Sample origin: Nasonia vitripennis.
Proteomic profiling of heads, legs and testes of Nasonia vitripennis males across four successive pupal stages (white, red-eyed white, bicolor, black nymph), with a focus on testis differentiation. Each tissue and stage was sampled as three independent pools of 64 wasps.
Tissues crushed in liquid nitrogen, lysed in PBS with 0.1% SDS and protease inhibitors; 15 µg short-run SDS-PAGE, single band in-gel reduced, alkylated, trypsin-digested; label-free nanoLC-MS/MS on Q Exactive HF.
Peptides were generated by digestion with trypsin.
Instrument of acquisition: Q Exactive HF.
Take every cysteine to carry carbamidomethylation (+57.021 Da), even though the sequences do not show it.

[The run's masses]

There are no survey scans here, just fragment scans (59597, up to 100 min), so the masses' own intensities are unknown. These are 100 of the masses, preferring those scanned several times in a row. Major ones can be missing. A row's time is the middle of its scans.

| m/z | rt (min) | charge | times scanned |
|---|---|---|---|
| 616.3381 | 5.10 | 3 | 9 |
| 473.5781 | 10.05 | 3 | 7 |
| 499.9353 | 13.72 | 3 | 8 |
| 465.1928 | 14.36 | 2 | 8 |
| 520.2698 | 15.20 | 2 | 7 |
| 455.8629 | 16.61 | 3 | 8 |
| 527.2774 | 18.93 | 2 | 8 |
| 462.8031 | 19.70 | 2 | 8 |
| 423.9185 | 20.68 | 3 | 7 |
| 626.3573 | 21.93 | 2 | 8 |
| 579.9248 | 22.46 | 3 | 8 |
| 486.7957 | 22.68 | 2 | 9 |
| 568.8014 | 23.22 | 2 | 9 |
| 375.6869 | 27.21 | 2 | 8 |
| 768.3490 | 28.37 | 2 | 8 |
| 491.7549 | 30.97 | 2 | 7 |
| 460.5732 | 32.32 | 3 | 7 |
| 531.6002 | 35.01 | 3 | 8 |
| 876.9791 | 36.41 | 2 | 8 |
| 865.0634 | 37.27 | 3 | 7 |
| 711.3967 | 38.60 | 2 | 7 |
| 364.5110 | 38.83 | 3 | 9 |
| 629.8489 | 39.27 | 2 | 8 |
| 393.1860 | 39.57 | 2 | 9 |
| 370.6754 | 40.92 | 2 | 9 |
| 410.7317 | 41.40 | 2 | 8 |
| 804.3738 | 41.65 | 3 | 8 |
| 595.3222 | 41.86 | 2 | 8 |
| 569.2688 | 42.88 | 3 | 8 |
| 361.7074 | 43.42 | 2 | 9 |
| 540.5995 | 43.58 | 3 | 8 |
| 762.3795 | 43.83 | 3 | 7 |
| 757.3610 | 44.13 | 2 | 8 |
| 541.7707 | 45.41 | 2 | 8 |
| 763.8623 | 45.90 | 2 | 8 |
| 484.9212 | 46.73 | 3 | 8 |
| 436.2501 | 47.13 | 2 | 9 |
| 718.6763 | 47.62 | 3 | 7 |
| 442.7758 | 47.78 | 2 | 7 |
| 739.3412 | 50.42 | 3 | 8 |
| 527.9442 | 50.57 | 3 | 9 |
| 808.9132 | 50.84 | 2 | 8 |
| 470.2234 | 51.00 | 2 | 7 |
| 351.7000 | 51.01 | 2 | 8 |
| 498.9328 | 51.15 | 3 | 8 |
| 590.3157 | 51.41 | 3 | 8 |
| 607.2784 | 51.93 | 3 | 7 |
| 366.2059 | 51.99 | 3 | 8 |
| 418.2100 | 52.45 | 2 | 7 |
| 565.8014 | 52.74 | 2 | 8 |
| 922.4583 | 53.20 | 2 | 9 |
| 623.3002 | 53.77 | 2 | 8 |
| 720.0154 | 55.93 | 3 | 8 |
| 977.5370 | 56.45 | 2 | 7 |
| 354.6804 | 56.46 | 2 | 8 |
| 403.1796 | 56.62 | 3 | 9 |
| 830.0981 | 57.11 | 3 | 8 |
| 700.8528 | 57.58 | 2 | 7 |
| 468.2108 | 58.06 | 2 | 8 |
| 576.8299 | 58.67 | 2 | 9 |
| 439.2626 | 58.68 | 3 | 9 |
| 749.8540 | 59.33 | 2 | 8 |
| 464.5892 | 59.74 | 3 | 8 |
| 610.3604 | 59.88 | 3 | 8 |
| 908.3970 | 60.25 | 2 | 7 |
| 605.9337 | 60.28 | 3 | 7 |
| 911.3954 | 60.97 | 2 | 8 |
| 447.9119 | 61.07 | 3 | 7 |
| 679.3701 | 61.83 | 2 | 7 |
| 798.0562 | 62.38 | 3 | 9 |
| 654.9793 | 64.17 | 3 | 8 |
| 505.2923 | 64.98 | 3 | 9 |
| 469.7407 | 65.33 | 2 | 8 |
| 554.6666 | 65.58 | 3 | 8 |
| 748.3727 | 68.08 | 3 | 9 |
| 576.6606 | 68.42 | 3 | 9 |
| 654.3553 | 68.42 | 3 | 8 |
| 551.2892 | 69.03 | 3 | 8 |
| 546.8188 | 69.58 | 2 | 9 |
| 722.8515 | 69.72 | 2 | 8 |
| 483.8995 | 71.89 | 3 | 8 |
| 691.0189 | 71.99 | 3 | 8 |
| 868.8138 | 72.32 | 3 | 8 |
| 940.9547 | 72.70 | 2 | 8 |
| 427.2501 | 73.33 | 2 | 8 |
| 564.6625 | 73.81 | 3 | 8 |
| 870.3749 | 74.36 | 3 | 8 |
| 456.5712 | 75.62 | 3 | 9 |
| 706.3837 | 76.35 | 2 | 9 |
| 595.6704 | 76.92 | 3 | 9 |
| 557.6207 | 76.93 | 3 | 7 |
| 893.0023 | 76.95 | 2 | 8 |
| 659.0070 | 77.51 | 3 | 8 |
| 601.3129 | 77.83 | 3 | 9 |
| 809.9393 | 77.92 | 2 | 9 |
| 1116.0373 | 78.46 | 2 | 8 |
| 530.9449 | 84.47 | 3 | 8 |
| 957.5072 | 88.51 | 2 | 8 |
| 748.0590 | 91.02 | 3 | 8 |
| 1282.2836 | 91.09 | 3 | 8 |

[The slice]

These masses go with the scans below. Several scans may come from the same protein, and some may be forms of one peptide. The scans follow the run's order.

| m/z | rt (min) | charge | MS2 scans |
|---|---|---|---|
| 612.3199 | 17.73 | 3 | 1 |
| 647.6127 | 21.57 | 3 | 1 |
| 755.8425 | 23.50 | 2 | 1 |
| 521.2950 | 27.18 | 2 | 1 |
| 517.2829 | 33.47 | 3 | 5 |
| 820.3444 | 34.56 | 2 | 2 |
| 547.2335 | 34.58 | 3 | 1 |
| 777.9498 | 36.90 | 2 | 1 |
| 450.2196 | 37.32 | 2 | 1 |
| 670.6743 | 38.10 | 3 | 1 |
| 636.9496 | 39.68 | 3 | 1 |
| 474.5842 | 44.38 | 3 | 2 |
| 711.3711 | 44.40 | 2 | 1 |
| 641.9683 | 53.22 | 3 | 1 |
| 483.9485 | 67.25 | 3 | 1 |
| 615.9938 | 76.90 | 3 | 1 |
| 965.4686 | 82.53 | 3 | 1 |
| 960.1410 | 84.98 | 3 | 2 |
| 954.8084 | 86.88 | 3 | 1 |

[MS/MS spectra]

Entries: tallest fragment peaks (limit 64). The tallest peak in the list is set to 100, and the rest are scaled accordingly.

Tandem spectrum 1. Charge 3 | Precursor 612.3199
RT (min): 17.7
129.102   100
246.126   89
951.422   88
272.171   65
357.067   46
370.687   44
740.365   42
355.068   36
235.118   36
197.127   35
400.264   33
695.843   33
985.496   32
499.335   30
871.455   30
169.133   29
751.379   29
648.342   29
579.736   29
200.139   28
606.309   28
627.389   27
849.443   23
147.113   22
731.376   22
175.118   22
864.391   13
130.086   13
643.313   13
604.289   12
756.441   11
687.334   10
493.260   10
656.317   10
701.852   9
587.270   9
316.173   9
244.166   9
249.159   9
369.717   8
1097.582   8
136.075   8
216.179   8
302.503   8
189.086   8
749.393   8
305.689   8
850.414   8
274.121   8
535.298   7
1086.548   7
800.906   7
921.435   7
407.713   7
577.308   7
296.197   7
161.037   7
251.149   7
Plausible peptides: {"HPVVSGATTNDEQVKPR": "secure, 99%"}
Source protein: MAP/microtubule affinity-regulating kinase 3 (A0A7M7QV85)
Explained peaks: 175.118 y1, 235.118 b2, 272.171 y2, 296.197 int(PVV), 305.689 y5-NH3++, 316.173 b3-H2O, 369.717 y6-H2O++, 400.264 y3, 493.260 y8++, 499.335 y4, 577.308 b6, 606.309 precursor-H2O+++, 627.389 y5, 648.342 b7, 701.852 y13++, 731.376 b8-H2O, 749.393 b8, 751.379 y14++, 756.441 y6, 800.906 y15++, 849.443 y16++, 871.455 y7, 985.496 y8, 1086.548 y9

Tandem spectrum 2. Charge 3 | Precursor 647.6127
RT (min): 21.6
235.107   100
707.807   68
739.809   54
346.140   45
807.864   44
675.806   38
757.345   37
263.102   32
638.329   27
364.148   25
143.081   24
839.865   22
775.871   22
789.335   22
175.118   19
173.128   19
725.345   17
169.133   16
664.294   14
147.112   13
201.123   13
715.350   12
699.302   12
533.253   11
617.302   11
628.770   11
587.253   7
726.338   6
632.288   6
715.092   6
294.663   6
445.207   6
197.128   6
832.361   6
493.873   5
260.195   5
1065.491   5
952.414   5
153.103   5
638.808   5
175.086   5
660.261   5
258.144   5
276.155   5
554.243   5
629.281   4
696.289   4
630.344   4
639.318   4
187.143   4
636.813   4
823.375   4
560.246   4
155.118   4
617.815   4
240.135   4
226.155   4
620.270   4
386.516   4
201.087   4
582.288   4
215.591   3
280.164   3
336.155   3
Plausible peptides: {"DFTVSAM[+15.9949]HGDM[+15.9949]EQRER": "probable, 90%"}
Source protein: Eukaryotic initiation factor 4A (A0A7M7Q204)
Explained peaks: 175.118 y1, 235.107 a2, 240.135 int(VSA-H2O), 258.144 int(VSA), 263.102 b2, 294.663 y4++, 336.155 a3, 346.140 b3-H2O, 364.148 b3, 445.207 b4-H2O, 560.246 y14+++, 587.253 y9++, 664.294 y11-CH4SO++, 696.289 y11++, 707.807 y12-CH4SO++, 739.809 y12++, 757.345 y13-CH4SO++, 789.335 y13++, 807.864 y14-CH4SO++, 839.865 y14++

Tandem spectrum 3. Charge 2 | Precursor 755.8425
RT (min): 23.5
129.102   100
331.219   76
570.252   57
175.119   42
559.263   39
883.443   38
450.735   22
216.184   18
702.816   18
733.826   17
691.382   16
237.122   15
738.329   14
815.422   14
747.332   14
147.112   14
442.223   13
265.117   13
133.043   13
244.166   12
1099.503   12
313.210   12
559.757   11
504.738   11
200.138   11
Plausible peptides: none found

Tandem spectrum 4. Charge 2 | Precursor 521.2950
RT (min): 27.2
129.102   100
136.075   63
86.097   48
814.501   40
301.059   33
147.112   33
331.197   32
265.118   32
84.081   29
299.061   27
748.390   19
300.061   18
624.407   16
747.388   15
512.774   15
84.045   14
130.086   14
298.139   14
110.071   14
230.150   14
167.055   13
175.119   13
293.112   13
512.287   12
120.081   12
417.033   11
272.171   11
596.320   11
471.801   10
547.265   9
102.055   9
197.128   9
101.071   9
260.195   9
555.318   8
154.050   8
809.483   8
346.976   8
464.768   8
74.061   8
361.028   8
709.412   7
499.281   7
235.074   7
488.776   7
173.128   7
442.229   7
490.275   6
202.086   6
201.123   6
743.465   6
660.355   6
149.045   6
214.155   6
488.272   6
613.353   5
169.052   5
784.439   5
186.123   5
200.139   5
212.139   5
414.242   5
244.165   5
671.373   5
Plausible peptides: {"[+42.0106]-ATTLNARPR": "secure, 99%"}
Source protein: K Homology domain-containing protein (A0A7M7IQX8)
Explained peaks: 74.061 Imm-T, 86.097 Imm-L/I, 175.119 y1, 272.171 y2, 298.139 b3-H2O, 414.242 y7++, 464.768 y8++, 512.287 precursor-H2O++, 512.774 precursor-NH3++, 596.320 y5-NH3, 613.353 y5, 709.412 y6-NH3, 809.483 y7-H2O

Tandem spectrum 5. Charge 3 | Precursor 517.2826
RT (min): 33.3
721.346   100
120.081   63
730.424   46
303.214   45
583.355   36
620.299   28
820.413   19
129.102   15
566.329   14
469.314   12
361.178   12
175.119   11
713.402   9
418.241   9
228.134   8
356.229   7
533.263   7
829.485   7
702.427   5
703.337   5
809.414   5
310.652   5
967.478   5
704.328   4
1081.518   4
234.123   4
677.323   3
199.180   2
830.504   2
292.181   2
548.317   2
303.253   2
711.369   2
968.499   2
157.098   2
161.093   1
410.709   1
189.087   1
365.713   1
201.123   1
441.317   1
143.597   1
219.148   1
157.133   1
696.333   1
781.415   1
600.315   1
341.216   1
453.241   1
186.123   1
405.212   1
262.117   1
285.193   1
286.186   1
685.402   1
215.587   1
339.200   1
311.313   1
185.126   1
Plausible peptides: {"KGVAINFVTSDDKR": "secure, 99%"}
Source protein: Eukaryotic initiation factor 4A (A0A7M7Q204)
Explained peaks: 120.081 Imm-F, 129.102 int(GV-CO), 143.597 y2-NH3++, 157.098 int(GV), 157.133 int(AI-CO), 161.093 int(TS-CO), 175.119 y1, 185.126 int(AI), 186.123 b2, 189.087 int(TS), 201.123 int(VT), 228.134 int(IN), 234.123 int(NF-CO), 262.117 int(NF), 285.193 b3, 286.186 y2-NH3, 292.181 b6++, 303.214 y2, 310.652 y5++, 339.200 b4-NH3, 341.216 int(GVAI), 356.229 b4, 361.178 y6++, 365.713 b7++, 410.709 y7++, 418.241 y3, 441.317 a5, 469.314 b5, 533.263 y4, 566.329 b6-NH3, 583.355 b6, 620.299 y5, 702.427 a7, 703.337 y6-H2O, 704.328 y6-NH3, 711.369 y13++, 713.402 b7-NH3, 721.346 y6, 730.424 b7, 820.413 y7, 829.485 b8, 967.478 y8, 1081.518 y9

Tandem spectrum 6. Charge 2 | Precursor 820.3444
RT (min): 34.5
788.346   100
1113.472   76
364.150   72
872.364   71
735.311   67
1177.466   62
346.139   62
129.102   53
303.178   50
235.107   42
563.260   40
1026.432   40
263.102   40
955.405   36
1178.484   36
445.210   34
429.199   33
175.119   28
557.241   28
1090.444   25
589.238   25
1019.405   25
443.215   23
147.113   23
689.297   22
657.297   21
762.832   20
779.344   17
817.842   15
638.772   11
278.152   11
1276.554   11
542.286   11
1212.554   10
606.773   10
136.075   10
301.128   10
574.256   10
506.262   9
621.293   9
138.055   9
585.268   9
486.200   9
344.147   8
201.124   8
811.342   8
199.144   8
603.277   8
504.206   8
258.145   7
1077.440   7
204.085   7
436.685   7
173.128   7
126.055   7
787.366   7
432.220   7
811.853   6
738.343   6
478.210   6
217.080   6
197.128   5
Compared with scan 2, this peptide measures about 301.14 Da lighter. The peaks in common include that scan's b2, b3 and y1. Moved by the same mass, divided by the ion's charge: scan 2's y9++ to 436.685 (y7++ here), y12++ to 589.238 (y10++ here), y13++ to 638.772 (y11++ here), y14++ to 689.297 (y12++ here).
Plausible peptides: {"DFTVSAM[+15.9949]HGDMEQR": "secure, 99%"}
Source protein: Eukaryotic initiation factor 4A (A0A7M7Q204)
Explained peaks: 173.128 int(TV-CO), 175.119 y1, 201.124 int(TV), 235.107 a2, 258.145 int(VSA), 263.102 b2, 303.178 y2, 346.139 b3-H2O, 364.150 b3, 432.220 y3, 436.685 y7++, 445.210 b4-H2O, 557.241 y10-CH4SO++, 563.260 y4, 589.238 y10++, 603.277 b6-H2O, 606.773 y11-CH4SO++, 621.293 b6, 638.772 y11++, 657.297 y12-CH4SO++, 689.297 y12++, 735.311 y6, 762.832 y13++, 788.346 precursor-CH4SO++, 811.342 precursor-H2O++, 872.364 y7, 955.405 y8-CH4SO, 1019.405 y8, 1077.440 b10, 1090.444 y9, 1113.472 y10-CH4SO, 1177.466 y10, 1276.554 y11

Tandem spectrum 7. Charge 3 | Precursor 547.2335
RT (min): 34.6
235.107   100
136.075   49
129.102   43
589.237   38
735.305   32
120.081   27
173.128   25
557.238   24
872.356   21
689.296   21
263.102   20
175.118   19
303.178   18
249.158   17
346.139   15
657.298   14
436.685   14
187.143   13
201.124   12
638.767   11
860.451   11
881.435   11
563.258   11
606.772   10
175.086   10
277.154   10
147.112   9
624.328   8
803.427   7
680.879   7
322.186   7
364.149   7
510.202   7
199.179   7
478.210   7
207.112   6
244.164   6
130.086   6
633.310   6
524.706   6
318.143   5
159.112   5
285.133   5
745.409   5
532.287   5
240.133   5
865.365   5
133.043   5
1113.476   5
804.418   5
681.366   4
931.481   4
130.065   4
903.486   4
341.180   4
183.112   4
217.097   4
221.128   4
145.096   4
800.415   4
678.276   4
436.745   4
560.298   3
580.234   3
Same neutral mass as scan 6, at another charge and at about the same time. Recurring here: scan 6's y2, y4, y6, y7, y7++, y10++, y11++ and y12++.
Plausible peptides: {"DFTVSAM[+15.9949]HGDMEQR": "secure, 99%"}
Source protein: Eukaryotic initiation factor 4A (A0A7M7Q204)
Explained peaks: 120.081 Imm-F, 173.128 int(TV-CO), 175.118 y1, 183.112 int(TV-H2O), 201.124 int(TV), 235.107 a2, 263.102 b2, 303.178 y2, 346.139 b3-H2O, 364.149 b3, 436.685 y7++, 510.202 y8++, 557.238 y10-CH4SO++, 563.258 y4, 580.234 y10-H2O++, 589.237 y10++, 606.772 y11-CH4SO++, 638.767 y11++, 657.298 y12-CH4SO++, 678.276 y5, 689.296 y12++, 735.305 y6, 872.356 y7, 1113.476 y10-CH4SO

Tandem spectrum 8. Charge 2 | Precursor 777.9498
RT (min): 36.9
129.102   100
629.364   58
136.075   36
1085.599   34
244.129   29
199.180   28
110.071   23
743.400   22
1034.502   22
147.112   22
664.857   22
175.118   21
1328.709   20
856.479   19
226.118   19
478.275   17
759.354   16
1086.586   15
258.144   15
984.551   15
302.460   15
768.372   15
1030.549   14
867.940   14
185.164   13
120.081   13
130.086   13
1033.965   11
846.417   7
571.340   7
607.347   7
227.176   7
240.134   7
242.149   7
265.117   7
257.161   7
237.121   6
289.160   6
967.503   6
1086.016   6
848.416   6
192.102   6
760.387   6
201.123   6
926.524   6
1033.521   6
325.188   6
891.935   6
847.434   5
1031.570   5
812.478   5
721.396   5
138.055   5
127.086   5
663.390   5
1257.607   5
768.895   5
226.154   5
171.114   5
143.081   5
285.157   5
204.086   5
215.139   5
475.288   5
Plausible peptides: {"IIDKTQLNPGSLQK": "secure, 99%"}
Source protein: MAP/microtubule affinity-regulating kinase 3 (A0A7M7QV85)
Explained peaks: 129.102 y1-H2O, 130.086 y1-NH3, 147.112 y1, 199.180 a2, 227.176 b2, 257.161 y2-H2O, 258.144 y2-NH3, 475.288 y4, 571.340 b5, 607.347 y11++, 629.364 y6, 664.857 y12++, 721.396 y13++, 743.400 y7, 812.478 b7, 856.479 y8, 926.524 b8, 967.503 y9-NH3, 984.551 y9, 1085.599 y10, 1328.709 y12

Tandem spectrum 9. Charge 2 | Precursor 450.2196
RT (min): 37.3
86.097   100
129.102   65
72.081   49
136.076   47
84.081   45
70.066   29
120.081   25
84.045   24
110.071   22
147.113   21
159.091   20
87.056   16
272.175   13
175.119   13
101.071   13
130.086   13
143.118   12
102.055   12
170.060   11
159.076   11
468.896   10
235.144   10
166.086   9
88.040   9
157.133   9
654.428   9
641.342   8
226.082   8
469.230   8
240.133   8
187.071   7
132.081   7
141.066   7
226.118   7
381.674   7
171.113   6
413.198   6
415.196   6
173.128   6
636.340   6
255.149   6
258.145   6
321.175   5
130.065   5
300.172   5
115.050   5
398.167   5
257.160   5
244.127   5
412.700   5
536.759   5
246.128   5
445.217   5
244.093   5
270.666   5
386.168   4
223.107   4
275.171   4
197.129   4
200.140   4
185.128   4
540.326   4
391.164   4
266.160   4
Plausible peptides: {"KDM[+15.9949]FSQK": "favoured, 80%"}
Source protein: HYDIN/VesB/CFA65-like Ig-like domain-containing protein (A0A7M7QCG7), if the peptide is right
Explained peaks: 84.045 Imm-Q-NH3, 84.081 Imm-K-NH3, 88.040 Imm-D, 101.071 Imm-Q, 120.081 Imm-F, 129.102 y1-H2O, 130.086 y1-NH3, 147.113 y1, 226.118 b2-H2O, 244.127 b2, 257.160 y2-H2O, 258.145 y2-NH3, 275.171 y2, 386.168 y6++, 391.164 b3

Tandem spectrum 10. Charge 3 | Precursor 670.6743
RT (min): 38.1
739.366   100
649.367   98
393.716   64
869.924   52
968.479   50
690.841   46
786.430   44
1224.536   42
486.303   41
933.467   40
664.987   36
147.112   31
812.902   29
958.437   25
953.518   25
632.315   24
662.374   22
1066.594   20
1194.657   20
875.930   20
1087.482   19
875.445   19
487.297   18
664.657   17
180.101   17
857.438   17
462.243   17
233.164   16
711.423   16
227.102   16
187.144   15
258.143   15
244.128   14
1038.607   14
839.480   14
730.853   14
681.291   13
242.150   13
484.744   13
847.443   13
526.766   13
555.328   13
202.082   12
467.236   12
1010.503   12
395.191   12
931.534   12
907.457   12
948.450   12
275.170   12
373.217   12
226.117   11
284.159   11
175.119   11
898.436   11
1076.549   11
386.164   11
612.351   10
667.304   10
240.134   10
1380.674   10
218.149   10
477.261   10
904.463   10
Plausible peptides: {"STLQTVPESVPADHVTNSK": "uncertain, 50%"}
Source protein: MAP/microtubule affinity-regulating kinase 3 (A0A7M7QV85), if the peptide is right
Explained peaks: 147.112 y1, 284.159 b3-H2O, 484.744 y9++, 690.841 y13++, 968.479 y9, 1380.674 y13

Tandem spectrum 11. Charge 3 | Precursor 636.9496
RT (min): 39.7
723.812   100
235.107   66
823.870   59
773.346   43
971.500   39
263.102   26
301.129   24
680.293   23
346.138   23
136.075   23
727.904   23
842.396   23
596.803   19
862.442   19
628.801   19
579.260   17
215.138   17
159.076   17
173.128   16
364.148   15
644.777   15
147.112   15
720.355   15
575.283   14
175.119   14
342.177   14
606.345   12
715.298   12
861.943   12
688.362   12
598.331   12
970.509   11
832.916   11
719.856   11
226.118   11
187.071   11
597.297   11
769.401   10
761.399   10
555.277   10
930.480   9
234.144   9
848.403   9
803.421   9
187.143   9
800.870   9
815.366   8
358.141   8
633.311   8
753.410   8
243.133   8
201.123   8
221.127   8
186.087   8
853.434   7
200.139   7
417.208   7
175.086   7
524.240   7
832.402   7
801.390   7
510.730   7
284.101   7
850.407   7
Against scan 2, the neutral mass is about 31.99 Da lighter. Shared peaks include that scan's b2, b3 and y1. Moved by the same mass, divided by the ion's charge: that scan's y11++ to 680.293, y12++ to 723.812, y13++ to 773.346, y14++ to 823.870.
Plausible peptides: {"DFTVSAMHGDMEQRER": "secure, 99%"}
Source protein: Eukaryotic initiation factor 4A (A0A7M7Q204)
Explained peaks: 159.076 int(SA), 173.128 int(TV-CO), 175.119 y1, 201.123 int(TV), 235.107 a2, 263.102 b2, 346.138 b3-H2O, 364.148 b3, 510.730 y8++, 579.260 y9++, 644.777 y10++, 680.293 y11++, 715.298 y12-NH3++, 723.812 y12++, 773.346 y13++, 823.870 y14++, 848.403 y6

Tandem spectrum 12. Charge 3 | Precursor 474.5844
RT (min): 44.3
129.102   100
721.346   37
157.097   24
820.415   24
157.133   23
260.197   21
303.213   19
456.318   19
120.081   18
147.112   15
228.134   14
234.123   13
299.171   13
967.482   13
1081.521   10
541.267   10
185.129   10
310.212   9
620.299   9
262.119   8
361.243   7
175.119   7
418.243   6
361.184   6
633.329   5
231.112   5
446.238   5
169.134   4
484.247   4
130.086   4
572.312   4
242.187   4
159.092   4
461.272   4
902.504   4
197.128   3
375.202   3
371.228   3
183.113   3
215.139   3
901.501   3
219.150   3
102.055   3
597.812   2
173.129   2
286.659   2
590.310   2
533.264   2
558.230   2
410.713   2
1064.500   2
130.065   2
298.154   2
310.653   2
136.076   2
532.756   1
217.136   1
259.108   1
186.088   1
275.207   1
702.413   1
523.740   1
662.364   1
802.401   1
Against scan 5, the neutral mass is about 128.09 Da lighter. The peaks in common include scan 5's y4, y5, y5++, y6, y7, y7++, y8 and y9. Shifted by that mass: scan 5's b3 to 157.097 (b2 here), b4 to 228.134 (b3 here).
Plausible peptides: {"GVAINFVTSDDKR": "secure, 99%"}
Source protein: Eukaryotic initiation factor 4A (A0A7M7Q204)
Explained peaks: 120.081 Imm-F, 129.102 a2, 157.097 b2, 157.133 int(AI-CO), 175.119 y1, 185.129 int(AI), 228.134 b3, 234.123 int(NF-CO), 262.119 int(NF), 299.171 int(AIN), 303.213 y2, 310.653 y5++, 361.184 int(NFV), 375.202 int(INF), 410.713 y7++, 418.243 y3, 446.238 int(AINF), 484.247 y8++, 532.756 y9-NH3++, 533.264 y4, 541.267 y9++, 597.812 y10++, 620.299 y5, 633.329 y11++, 721.346 y6, 802.401 y7-H2O, 820.415 y7, 967.482 y8, 1064.500 y9-NH3, 1081.521 y9

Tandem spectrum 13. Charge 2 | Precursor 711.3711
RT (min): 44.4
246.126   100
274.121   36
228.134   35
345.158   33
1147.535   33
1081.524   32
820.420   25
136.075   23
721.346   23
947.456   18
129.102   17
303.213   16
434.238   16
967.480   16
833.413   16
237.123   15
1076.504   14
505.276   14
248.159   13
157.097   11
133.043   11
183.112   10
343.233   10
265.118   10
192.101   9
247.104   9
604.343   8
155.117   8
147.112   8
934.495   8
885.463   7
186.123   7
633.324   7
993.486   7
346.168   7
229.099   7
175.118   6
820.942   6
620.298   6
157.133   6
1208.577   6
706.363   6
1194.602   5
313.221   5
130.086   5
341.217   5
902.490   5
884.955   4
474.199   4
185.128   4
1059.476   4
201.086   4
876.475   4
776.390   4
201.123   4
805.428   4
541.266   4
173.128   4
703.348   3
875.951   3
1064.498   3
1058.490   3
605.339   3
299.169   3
Same neutral mass as scan 12, at another charge and at about the same time. Recurring here: scan 12's y2, y5, y6, y7, y8, y9, y9++ and y11++.
Plausible peptides: {"GVAINFVTSDDKR": "secure, 98%"}
Source protein: Eukaryotic initiation factor 4A (A0A7M7Q204)
Explained peaks: 129.102 a2, 157.097 b2, 175.118 y1, 228.134 b3, 299.169 int(AIN), 303.213 y2, 313.221 a4, 341.217 b4, 541.266 y9++, 620.298 y5, 633.324 y11++, 721.346 y6, 820.420 y7, 967.480 y8, 1064.498 y9-NH3, 1081.524 y9, 1194.602 y10
Looks chimeric with: CLAENGGDVAWTK/2 at m/z 710.83, with 147.112 y1, 248.159 y2, 274.121 b2, 345.158 b3, 434.238 y3, 474.199 b4, 505.276 y4, 604.343 y5, 776.390 y7, 833.413 y8, 947.456 y9, 1076.504 y10, 1147.535 y11

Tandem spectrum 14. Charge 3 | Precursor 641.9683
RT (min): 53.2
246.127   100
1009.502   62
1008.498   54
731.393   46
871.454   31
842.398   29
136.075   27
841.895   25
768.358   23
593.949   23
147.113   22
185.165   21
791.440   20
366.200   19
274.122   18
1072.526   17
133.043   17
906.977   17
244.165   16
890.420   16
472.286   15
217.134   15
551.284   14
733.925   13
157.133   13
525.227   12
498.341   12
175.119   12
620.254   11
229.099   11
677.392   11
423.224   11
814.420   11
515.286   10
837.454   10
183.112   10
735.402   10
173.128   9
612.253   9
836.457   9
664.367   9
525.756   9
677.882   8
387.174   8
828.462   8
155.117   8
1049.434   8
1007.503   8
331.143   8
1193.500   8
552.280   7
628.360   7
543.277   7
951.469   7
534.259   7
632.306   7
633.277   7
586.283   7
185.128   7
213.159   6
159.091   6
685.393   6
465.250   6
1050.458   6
Plausible peptides: {"SGPFCRPDFEPSSEALK": "probable, 90%"}
Source protein: NEDD8-activating enzyme E1 catalytic subunit (100117161, A0A7M7HGA5)
Explained peaks: 133.043 Imm-C(cam), 147.113 y1, 366.200 y7++, 593.949 y15+++, 731.393 y7, 768.358 y13++, 841.895 y14++, 842.398 y14++ 13C, 890.420 y15++, 1007.503 y9, 1193.500 b10

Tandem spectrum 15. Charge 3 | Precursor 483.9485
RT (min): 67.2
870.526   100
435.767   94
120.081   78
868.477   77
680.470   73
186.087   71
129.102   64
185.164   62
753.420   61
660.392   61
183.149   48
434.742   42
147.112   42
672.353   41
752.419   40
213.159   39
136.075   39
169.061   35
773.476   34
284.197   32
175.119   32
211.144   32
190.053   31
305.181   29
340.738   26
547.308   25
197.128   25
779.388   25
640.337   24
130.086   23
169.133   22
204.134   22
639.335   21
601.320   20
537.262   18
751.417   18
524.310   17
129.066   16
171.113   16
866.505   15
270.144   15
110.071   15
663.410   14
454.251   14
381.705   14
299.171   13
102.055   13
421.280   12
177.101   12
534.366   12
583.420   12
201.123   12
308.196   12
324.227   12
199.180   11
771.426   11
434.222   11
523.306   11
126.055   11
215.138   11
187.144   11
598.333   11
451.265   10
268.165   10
Plausible peptides: {"GQLVALPVAFAAHR": "secure, 99%"}
Source protein: Xanthine dehydrogenase (A0A7M7H8C1)
Explained peaks: 110.071 Imm-H, 120.081 Imm-F, 169.061 b2-NH3, 175.119 y1, 186.087 b2, 268.165 int(PVA), 284.197 int(LVA), 299.171 b3, 434.742 y8++, 451.265 b5-H2O, 454.251 y4, 601.320 y5, 672.353 y6, 771.426 y7, 868.477 y8

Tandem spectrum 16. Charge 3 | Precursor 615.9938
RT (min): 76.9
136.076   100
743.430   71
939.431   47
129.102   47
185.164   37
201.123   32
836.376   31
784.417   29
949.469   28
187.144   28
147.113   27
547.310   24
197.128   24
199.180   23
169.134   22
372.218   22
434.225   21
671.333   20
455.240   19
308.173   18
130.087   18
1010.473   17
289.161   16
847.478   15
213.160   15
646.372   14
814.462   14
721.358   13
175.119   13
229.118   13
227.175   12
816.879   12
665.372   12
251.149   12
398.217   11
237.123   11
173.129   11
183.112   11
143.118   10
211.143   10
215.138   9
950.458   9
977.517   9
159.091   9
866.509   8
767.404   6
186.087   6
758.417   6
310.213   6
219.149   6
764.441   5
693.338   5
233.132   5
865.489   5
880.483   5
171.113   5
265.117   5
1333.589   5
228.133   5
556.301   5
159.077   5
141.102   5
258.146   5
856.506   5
Plausible peptides: {"DLKAENLLLDSEMNIK": "probable, 90%"}
Source protein: MAP/microtubule affinity-regulating kinase 3 (A0A7M7QV85)
Explained peaks: 129.102 y1-H2O, 130.087 y1-NH3, 147.113 y1, 201.123 a2, 229.118 b2, 671.333 b6, 721.358 y6, 767.404 b7-NH3, 784.417 b7, 836.376 y7, 880.483 b8-NH3, 949.469 y8

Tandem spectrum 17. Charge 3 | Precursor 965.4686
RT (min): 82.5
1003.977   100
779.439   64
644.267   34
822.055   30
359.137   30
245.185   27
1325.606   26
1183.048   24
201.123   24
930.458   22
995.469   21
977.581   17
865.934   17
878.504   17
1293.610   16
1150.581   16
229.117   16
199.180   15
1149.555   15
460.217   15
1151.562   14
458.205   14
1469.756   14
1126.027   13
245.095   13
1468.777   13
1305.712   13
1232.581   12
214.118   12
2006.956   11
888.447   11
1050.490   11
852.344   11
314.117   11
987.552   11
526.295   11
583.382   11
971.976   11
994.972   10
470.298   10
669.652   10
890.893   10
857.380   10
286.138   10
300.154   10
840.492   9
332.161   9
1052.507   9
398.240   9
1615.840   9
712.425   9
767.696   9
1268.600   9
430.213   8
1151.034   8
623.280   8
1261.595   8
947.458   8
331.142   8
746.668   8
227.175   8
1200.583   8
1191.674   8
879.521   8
Plausible peptides: {"ILKDIEQFYNTHIDEM[+15.9949]PM[+15.9949]NVADLI": "secure, 99%"}
Source protein: Eukaryotic initiation factor 4A (A0A7M7Q204)
Explained peaks: 199.180 a2, 227.175 b2, 245.185 y2, 286.138 int(VAD), 300.154 int(ADL), 359.137 int(PM[+15.9949]N), 458.205 int(PM[+15.9949]NV), 470.298 b4, 583.382 b5, 644.267 int(PM[+15.9949]NVAD), 712.425 b6, 840.492 b7, 865.934 b14++, 888.447 y8, 930.458 b15++, 987.552 b8, 994.972 b16-H2O++, 995.469 b16-NH3++, 1003.977 b16++, 1052.507 b17++, 1126.027 b18++, 1183.048 b19++, 1232.581 b20++, 1325.606 b22++, 1615.840 b13, 2006.956 b16

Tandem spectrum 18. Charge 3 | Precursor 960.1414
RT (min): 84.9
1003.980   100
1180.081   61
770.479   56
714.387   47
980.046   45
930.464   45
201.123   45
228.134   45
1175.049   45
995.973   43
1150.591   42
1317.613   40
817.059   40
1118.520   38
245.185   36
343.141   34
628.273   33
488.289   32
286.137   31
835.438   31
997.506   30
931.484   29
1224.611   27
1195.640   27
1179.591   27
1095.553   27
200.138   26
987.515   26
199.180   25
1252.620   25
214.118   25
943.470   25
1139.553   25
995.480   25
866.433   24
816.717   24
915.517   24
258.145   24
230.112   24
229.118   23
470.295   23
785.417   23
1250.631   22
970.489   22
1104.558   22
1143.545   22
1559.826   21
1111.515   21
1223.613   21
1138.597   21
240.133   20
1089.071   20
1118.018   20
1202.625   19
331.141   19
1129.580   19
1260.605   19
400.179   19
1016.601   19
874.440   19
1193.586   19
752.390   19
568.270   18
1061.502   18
Compared with scan 17, the neutral mass is about 15.98 Da lighter. Recurring here: that scan's b4, b15++, b16++ and y2. Shifted by that mass, divided by the ion's charge: scan 17's b18++ to 1118.018, b19++ to 1175.049, b22++ to 1317.613.
Plausible peptides: {"ILKDIEQFYNTHIDEM[+15.9949]PMNVADLI": "favoured, 75%", "ILKDIEQFYNTHIDEMPM[+15.9949]NVADLI": "outside chance, 15%"}
Localization is not certain.
Source protein: Eukaryotic initiation factor 4A (A0A7M7Q204)
Explained peaks under the best match: 199.180 a2, 245.185 y2, 286.137 int(VAD), 343.141 int(PMN), 400.179 int(NVAD), 470.295 b4, 628.273 int(PMNVAD), 930.464 b15++, 995.480 b16-NH3++, 995.973 b16-NH3++ 13C, 1003.980 b16++, 1118.018 b18++, 1118.520 b18++ 13C, 1150.591 b9, 1175.049 b19++, 1317.613 b22++

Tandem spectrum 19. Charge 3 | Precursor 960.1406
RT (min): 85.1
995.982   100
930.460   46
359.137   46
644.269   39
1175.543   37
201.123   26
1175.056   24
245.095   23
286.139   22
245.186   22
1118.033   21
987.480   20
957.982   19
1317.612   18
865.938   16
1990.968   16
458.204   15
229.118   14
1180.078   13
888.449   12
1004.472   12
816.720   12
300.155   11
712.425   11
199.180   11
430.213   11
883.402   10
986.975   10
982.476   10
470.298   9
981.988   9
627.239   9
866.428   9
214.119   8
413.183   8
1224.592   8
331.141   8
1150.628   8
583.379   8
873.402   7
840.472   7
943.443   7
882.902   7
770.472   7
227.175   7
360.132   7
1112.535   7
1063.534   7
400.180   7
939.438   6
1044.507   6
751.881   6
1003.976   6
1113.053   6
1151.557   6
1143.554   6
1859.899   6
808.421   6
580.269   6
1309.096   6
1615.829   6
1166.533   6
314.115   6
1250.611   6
Relative to scan 17, this peptide measures about 15.98 Da lighter. The peaks in common include that scan's b5, b6, b7, b13, b14++, b15++, y2 and y8. Moved by the same mass, divided by the ion's charge: scan 17's b16 to 1990.968, b16++ to 995.982, b17++ to 1044.507, b18++ to 1118.033, b19++ to 1175.056.
Plausible peptides: {"ILKDIEQFYNTHIDEMPM[+15.9949]NVADLI": "secure, 99%"}
Source protein: Eukaryotic initiation factor 4A (A0A7M7Q204)
Explained peaks: 199.180 a2, 201.123 int(DI-CO), 214.119 int(NV), 227.175 b2, 229.118 int(DI), 245.095 int(PM[+15.9949]), 245.186 y2, 286.139 int(VAD), 300.155 int(ADL), 359.137 int(PM[+15.9949]N), 400.180 int(NVAD), 458.204 int(PM[+15.9949]NV), 470.298 b4, 583.379 b5, 644.269 int(PM[+15.9949]NVAD), 712.425 b6, 751.881 b12++, 808.421 b13++, 840.472 b7, 865.938 b14++, 888.449 y8, 930.460 b15++, 986.975 b16-H2O++, 987.480 b16-NH3++, 995.982 b16++, 1044.507 b17++, 1118.033 b18++, 1150.628 b9, 1166.533 b19-NH3++, 1175.056 b19++, 1224.592 b20++, 1309.096 b22-NH3++, 1317.612 b22++, 1615.829 b13, 1859.899 b15, 1990.968 b16

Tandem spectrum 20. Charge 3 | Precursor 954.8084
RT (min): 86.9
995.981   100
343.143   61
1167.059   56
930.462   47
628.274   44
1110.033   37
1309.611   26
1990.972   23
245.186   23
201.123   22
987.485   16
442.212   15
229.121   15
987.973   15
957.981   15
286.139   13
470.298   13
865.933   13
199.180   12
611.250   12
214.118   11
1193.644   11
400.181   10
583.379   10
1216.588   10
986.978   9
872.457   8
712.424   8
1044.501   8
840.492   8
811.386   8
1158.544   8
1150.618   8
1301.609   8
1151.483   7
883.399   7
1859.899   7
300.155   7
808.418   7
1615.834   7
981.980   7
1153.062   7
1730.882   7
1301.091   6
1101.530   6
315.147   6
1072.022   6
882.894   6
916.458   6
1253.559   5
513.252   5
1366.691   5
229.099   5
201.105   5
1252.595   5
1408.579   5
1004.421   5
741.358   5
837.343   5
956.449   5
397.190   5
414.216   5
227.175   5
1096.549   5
Against scan 19, this peptide measures about 16.00 Da lighter. Recurring here: scan 19's b13++, b14++, b15, b15++, b16, b16++, b17++ and y2. Moved by the same mass, divided by the ion's charge: scan 19's b18++ to 1110.033, b19++ to 1167.059, b20++ to 1216.588, b22++ to 1309.611, y8 to 872.457.
Plausible peptides: {"ILKDIEQFYNTHIDEMPMNVADLI": "secure, 99%"}
Source protein: Eukaryotic initiation factor 4A (A0A7M7Q204)
Explained peaks: 199.180 a2, 201.105 int(MP-CO), 214.118 int(NV), 227.175 b2, 229.099 int(MP), 245.186 y2, 286.139 int(VAD), 300.155 int(ADL), 343.143 int(PMN), 400.181 int(NVAD), 442.212 int(PMNV), 470.298 b4, 513.252 int(PMNVA), 583.379 b5, 628.274 int(PMNVAD), 712.424 b6, 808.418 b13++, 840.492 b7, 865.933 b14++, 872.457 y8, 930.462 b15++, 986.978 b16-H2O++, 987.485 b16-NH3++, 995.981 b16++, 1044.501 b17++, 1101.530 b18-NH3++, 1110.033 b18++, 1150.618 b9, 1158.544 b19-NH3++, 1167.059 b19++, 1216.588 b20++, 1301.091 b22-NH3++, 1309.611 b22++, 1615.834 b13, 1730.882 b14, 1859.899 b15, 1990.972 b16

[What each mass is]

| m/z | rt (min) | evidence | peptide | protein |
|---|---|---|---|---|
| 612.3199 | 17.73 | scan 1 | HPVVSGATTNDEQVKPR | MAP/microtubule affinity-regulating kinase 3 (A0A7M7QV85) |
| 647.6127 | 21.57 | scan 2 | DFTVSAM[+15.9949]HGDM[+15.9949]EQRER | Eukaryotic initiation factor 4A (A0A7M7Q204) |
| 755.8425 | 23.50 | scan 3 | unassigned | - |
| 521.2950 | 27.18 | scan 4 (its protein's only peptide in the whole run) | [+42.0106]-ATTLNARPR | K Homology domain-containing protein (A0A7M7IQX8) (rests on one peptide) |
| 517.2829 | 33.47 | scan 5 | KGVAINFVTSDDKR | Eukaryotic initiation factor 4A (A0A7M7Q204) |
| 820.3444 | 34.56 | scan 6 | DFTVSAM[+15.9949]HGDMEQR | Eukaryotic initiation factor 4A (A0A7M7Q204) |
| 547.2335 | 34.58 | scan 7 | DFTVSAM[+15.9949]HGDMEQR | Eukaryotic initiation factor 4A (A0A7M7Q204) |
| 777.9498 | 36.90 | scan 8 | IIDKTQLNPGSLQK | MAP/microtubule affinity-regulating kinase 3 (A0A7M7QV85) |
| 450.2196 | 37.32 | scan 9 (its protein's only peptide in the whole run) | KDM[+15.9949]FSQK (uncertain) | HYDIN/VesB/CFA65-like Ig-like domain-containing protein (A0A7M7QCG7), if the peptide is right (rests on one peptide) |
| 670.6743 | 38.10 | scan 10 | STLQTVPESVPADHVTNSK (only a guess) | MAP/microtubule affinity-regulating kinase 3 (A0A7M7QV85), if the peptide is right |
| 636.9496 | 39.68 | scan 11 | DFTVSAMHGDMEQRER | Eukaryotic initiation factor 4A (A0A7M7Q204) |
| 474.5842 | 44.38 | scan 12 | GVAINFVTSDDKR | Eukaryotic initiation factor 4A (A0A7M7Q204) |
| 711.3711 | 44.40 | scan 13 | GVAINFVTSDDKR | Eukaryotic initiation factor 4A (A0A7M7Q204) |
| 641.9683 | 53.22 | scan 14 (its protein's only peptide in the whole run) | SGPFCRPDFEPSSEALK | NEDD8-activating enzyme E1 catalytic subunit (A0A7M7HGA5) (rests on one peptide) |
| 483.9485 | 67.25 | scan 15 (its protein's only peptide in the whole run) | GQLVALPVAFAAHR | Xanthine dehydrogenase (A0A7M7H8C1) (rests on one peptide) |
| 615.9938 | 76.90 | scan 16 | DLKAENLLLDSEMNIK | MAP/microtubule affinity-regulating kinase 3 (A0A7M7QV85) |
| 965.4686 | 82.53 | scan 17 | ILKDIEQFYNTHIDEM[+15.9949]PM[+15.9949]NVADLI | Eukaryotic initiation factor 4A (A0A7M7Q204) |
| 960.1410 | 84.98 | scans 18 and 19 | ILKDIEQFYNTHIDEMPM[+15.9949]NVADLI | Eukaryotic initiation factor 4A (A0A7M7Q204) |
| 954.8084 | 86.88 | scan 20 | ILKDIEQFYNTHIDEMPMNVADLI | Eukaryotic initiation factor 4A (A0A7M7Q204) |

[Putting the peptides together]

- Scans 1, 8 and 16: 3 peptides of MAP/microtubule affinity-regulating kinase 3 (A0A7M7QV85). These scans cover residues 101-114, 193-208 and 724-740 of its 837 residues. Scan 10 may belong here too.
- Scans 2, 5, 6, 7, 11, 12, 13, 17, 18, 19 and 20: 5 peptides of Eukaryotic initiation factor 4A (A0A7M7Q204). These scans cover residues 311-326 and 384-421 of its 421 residues.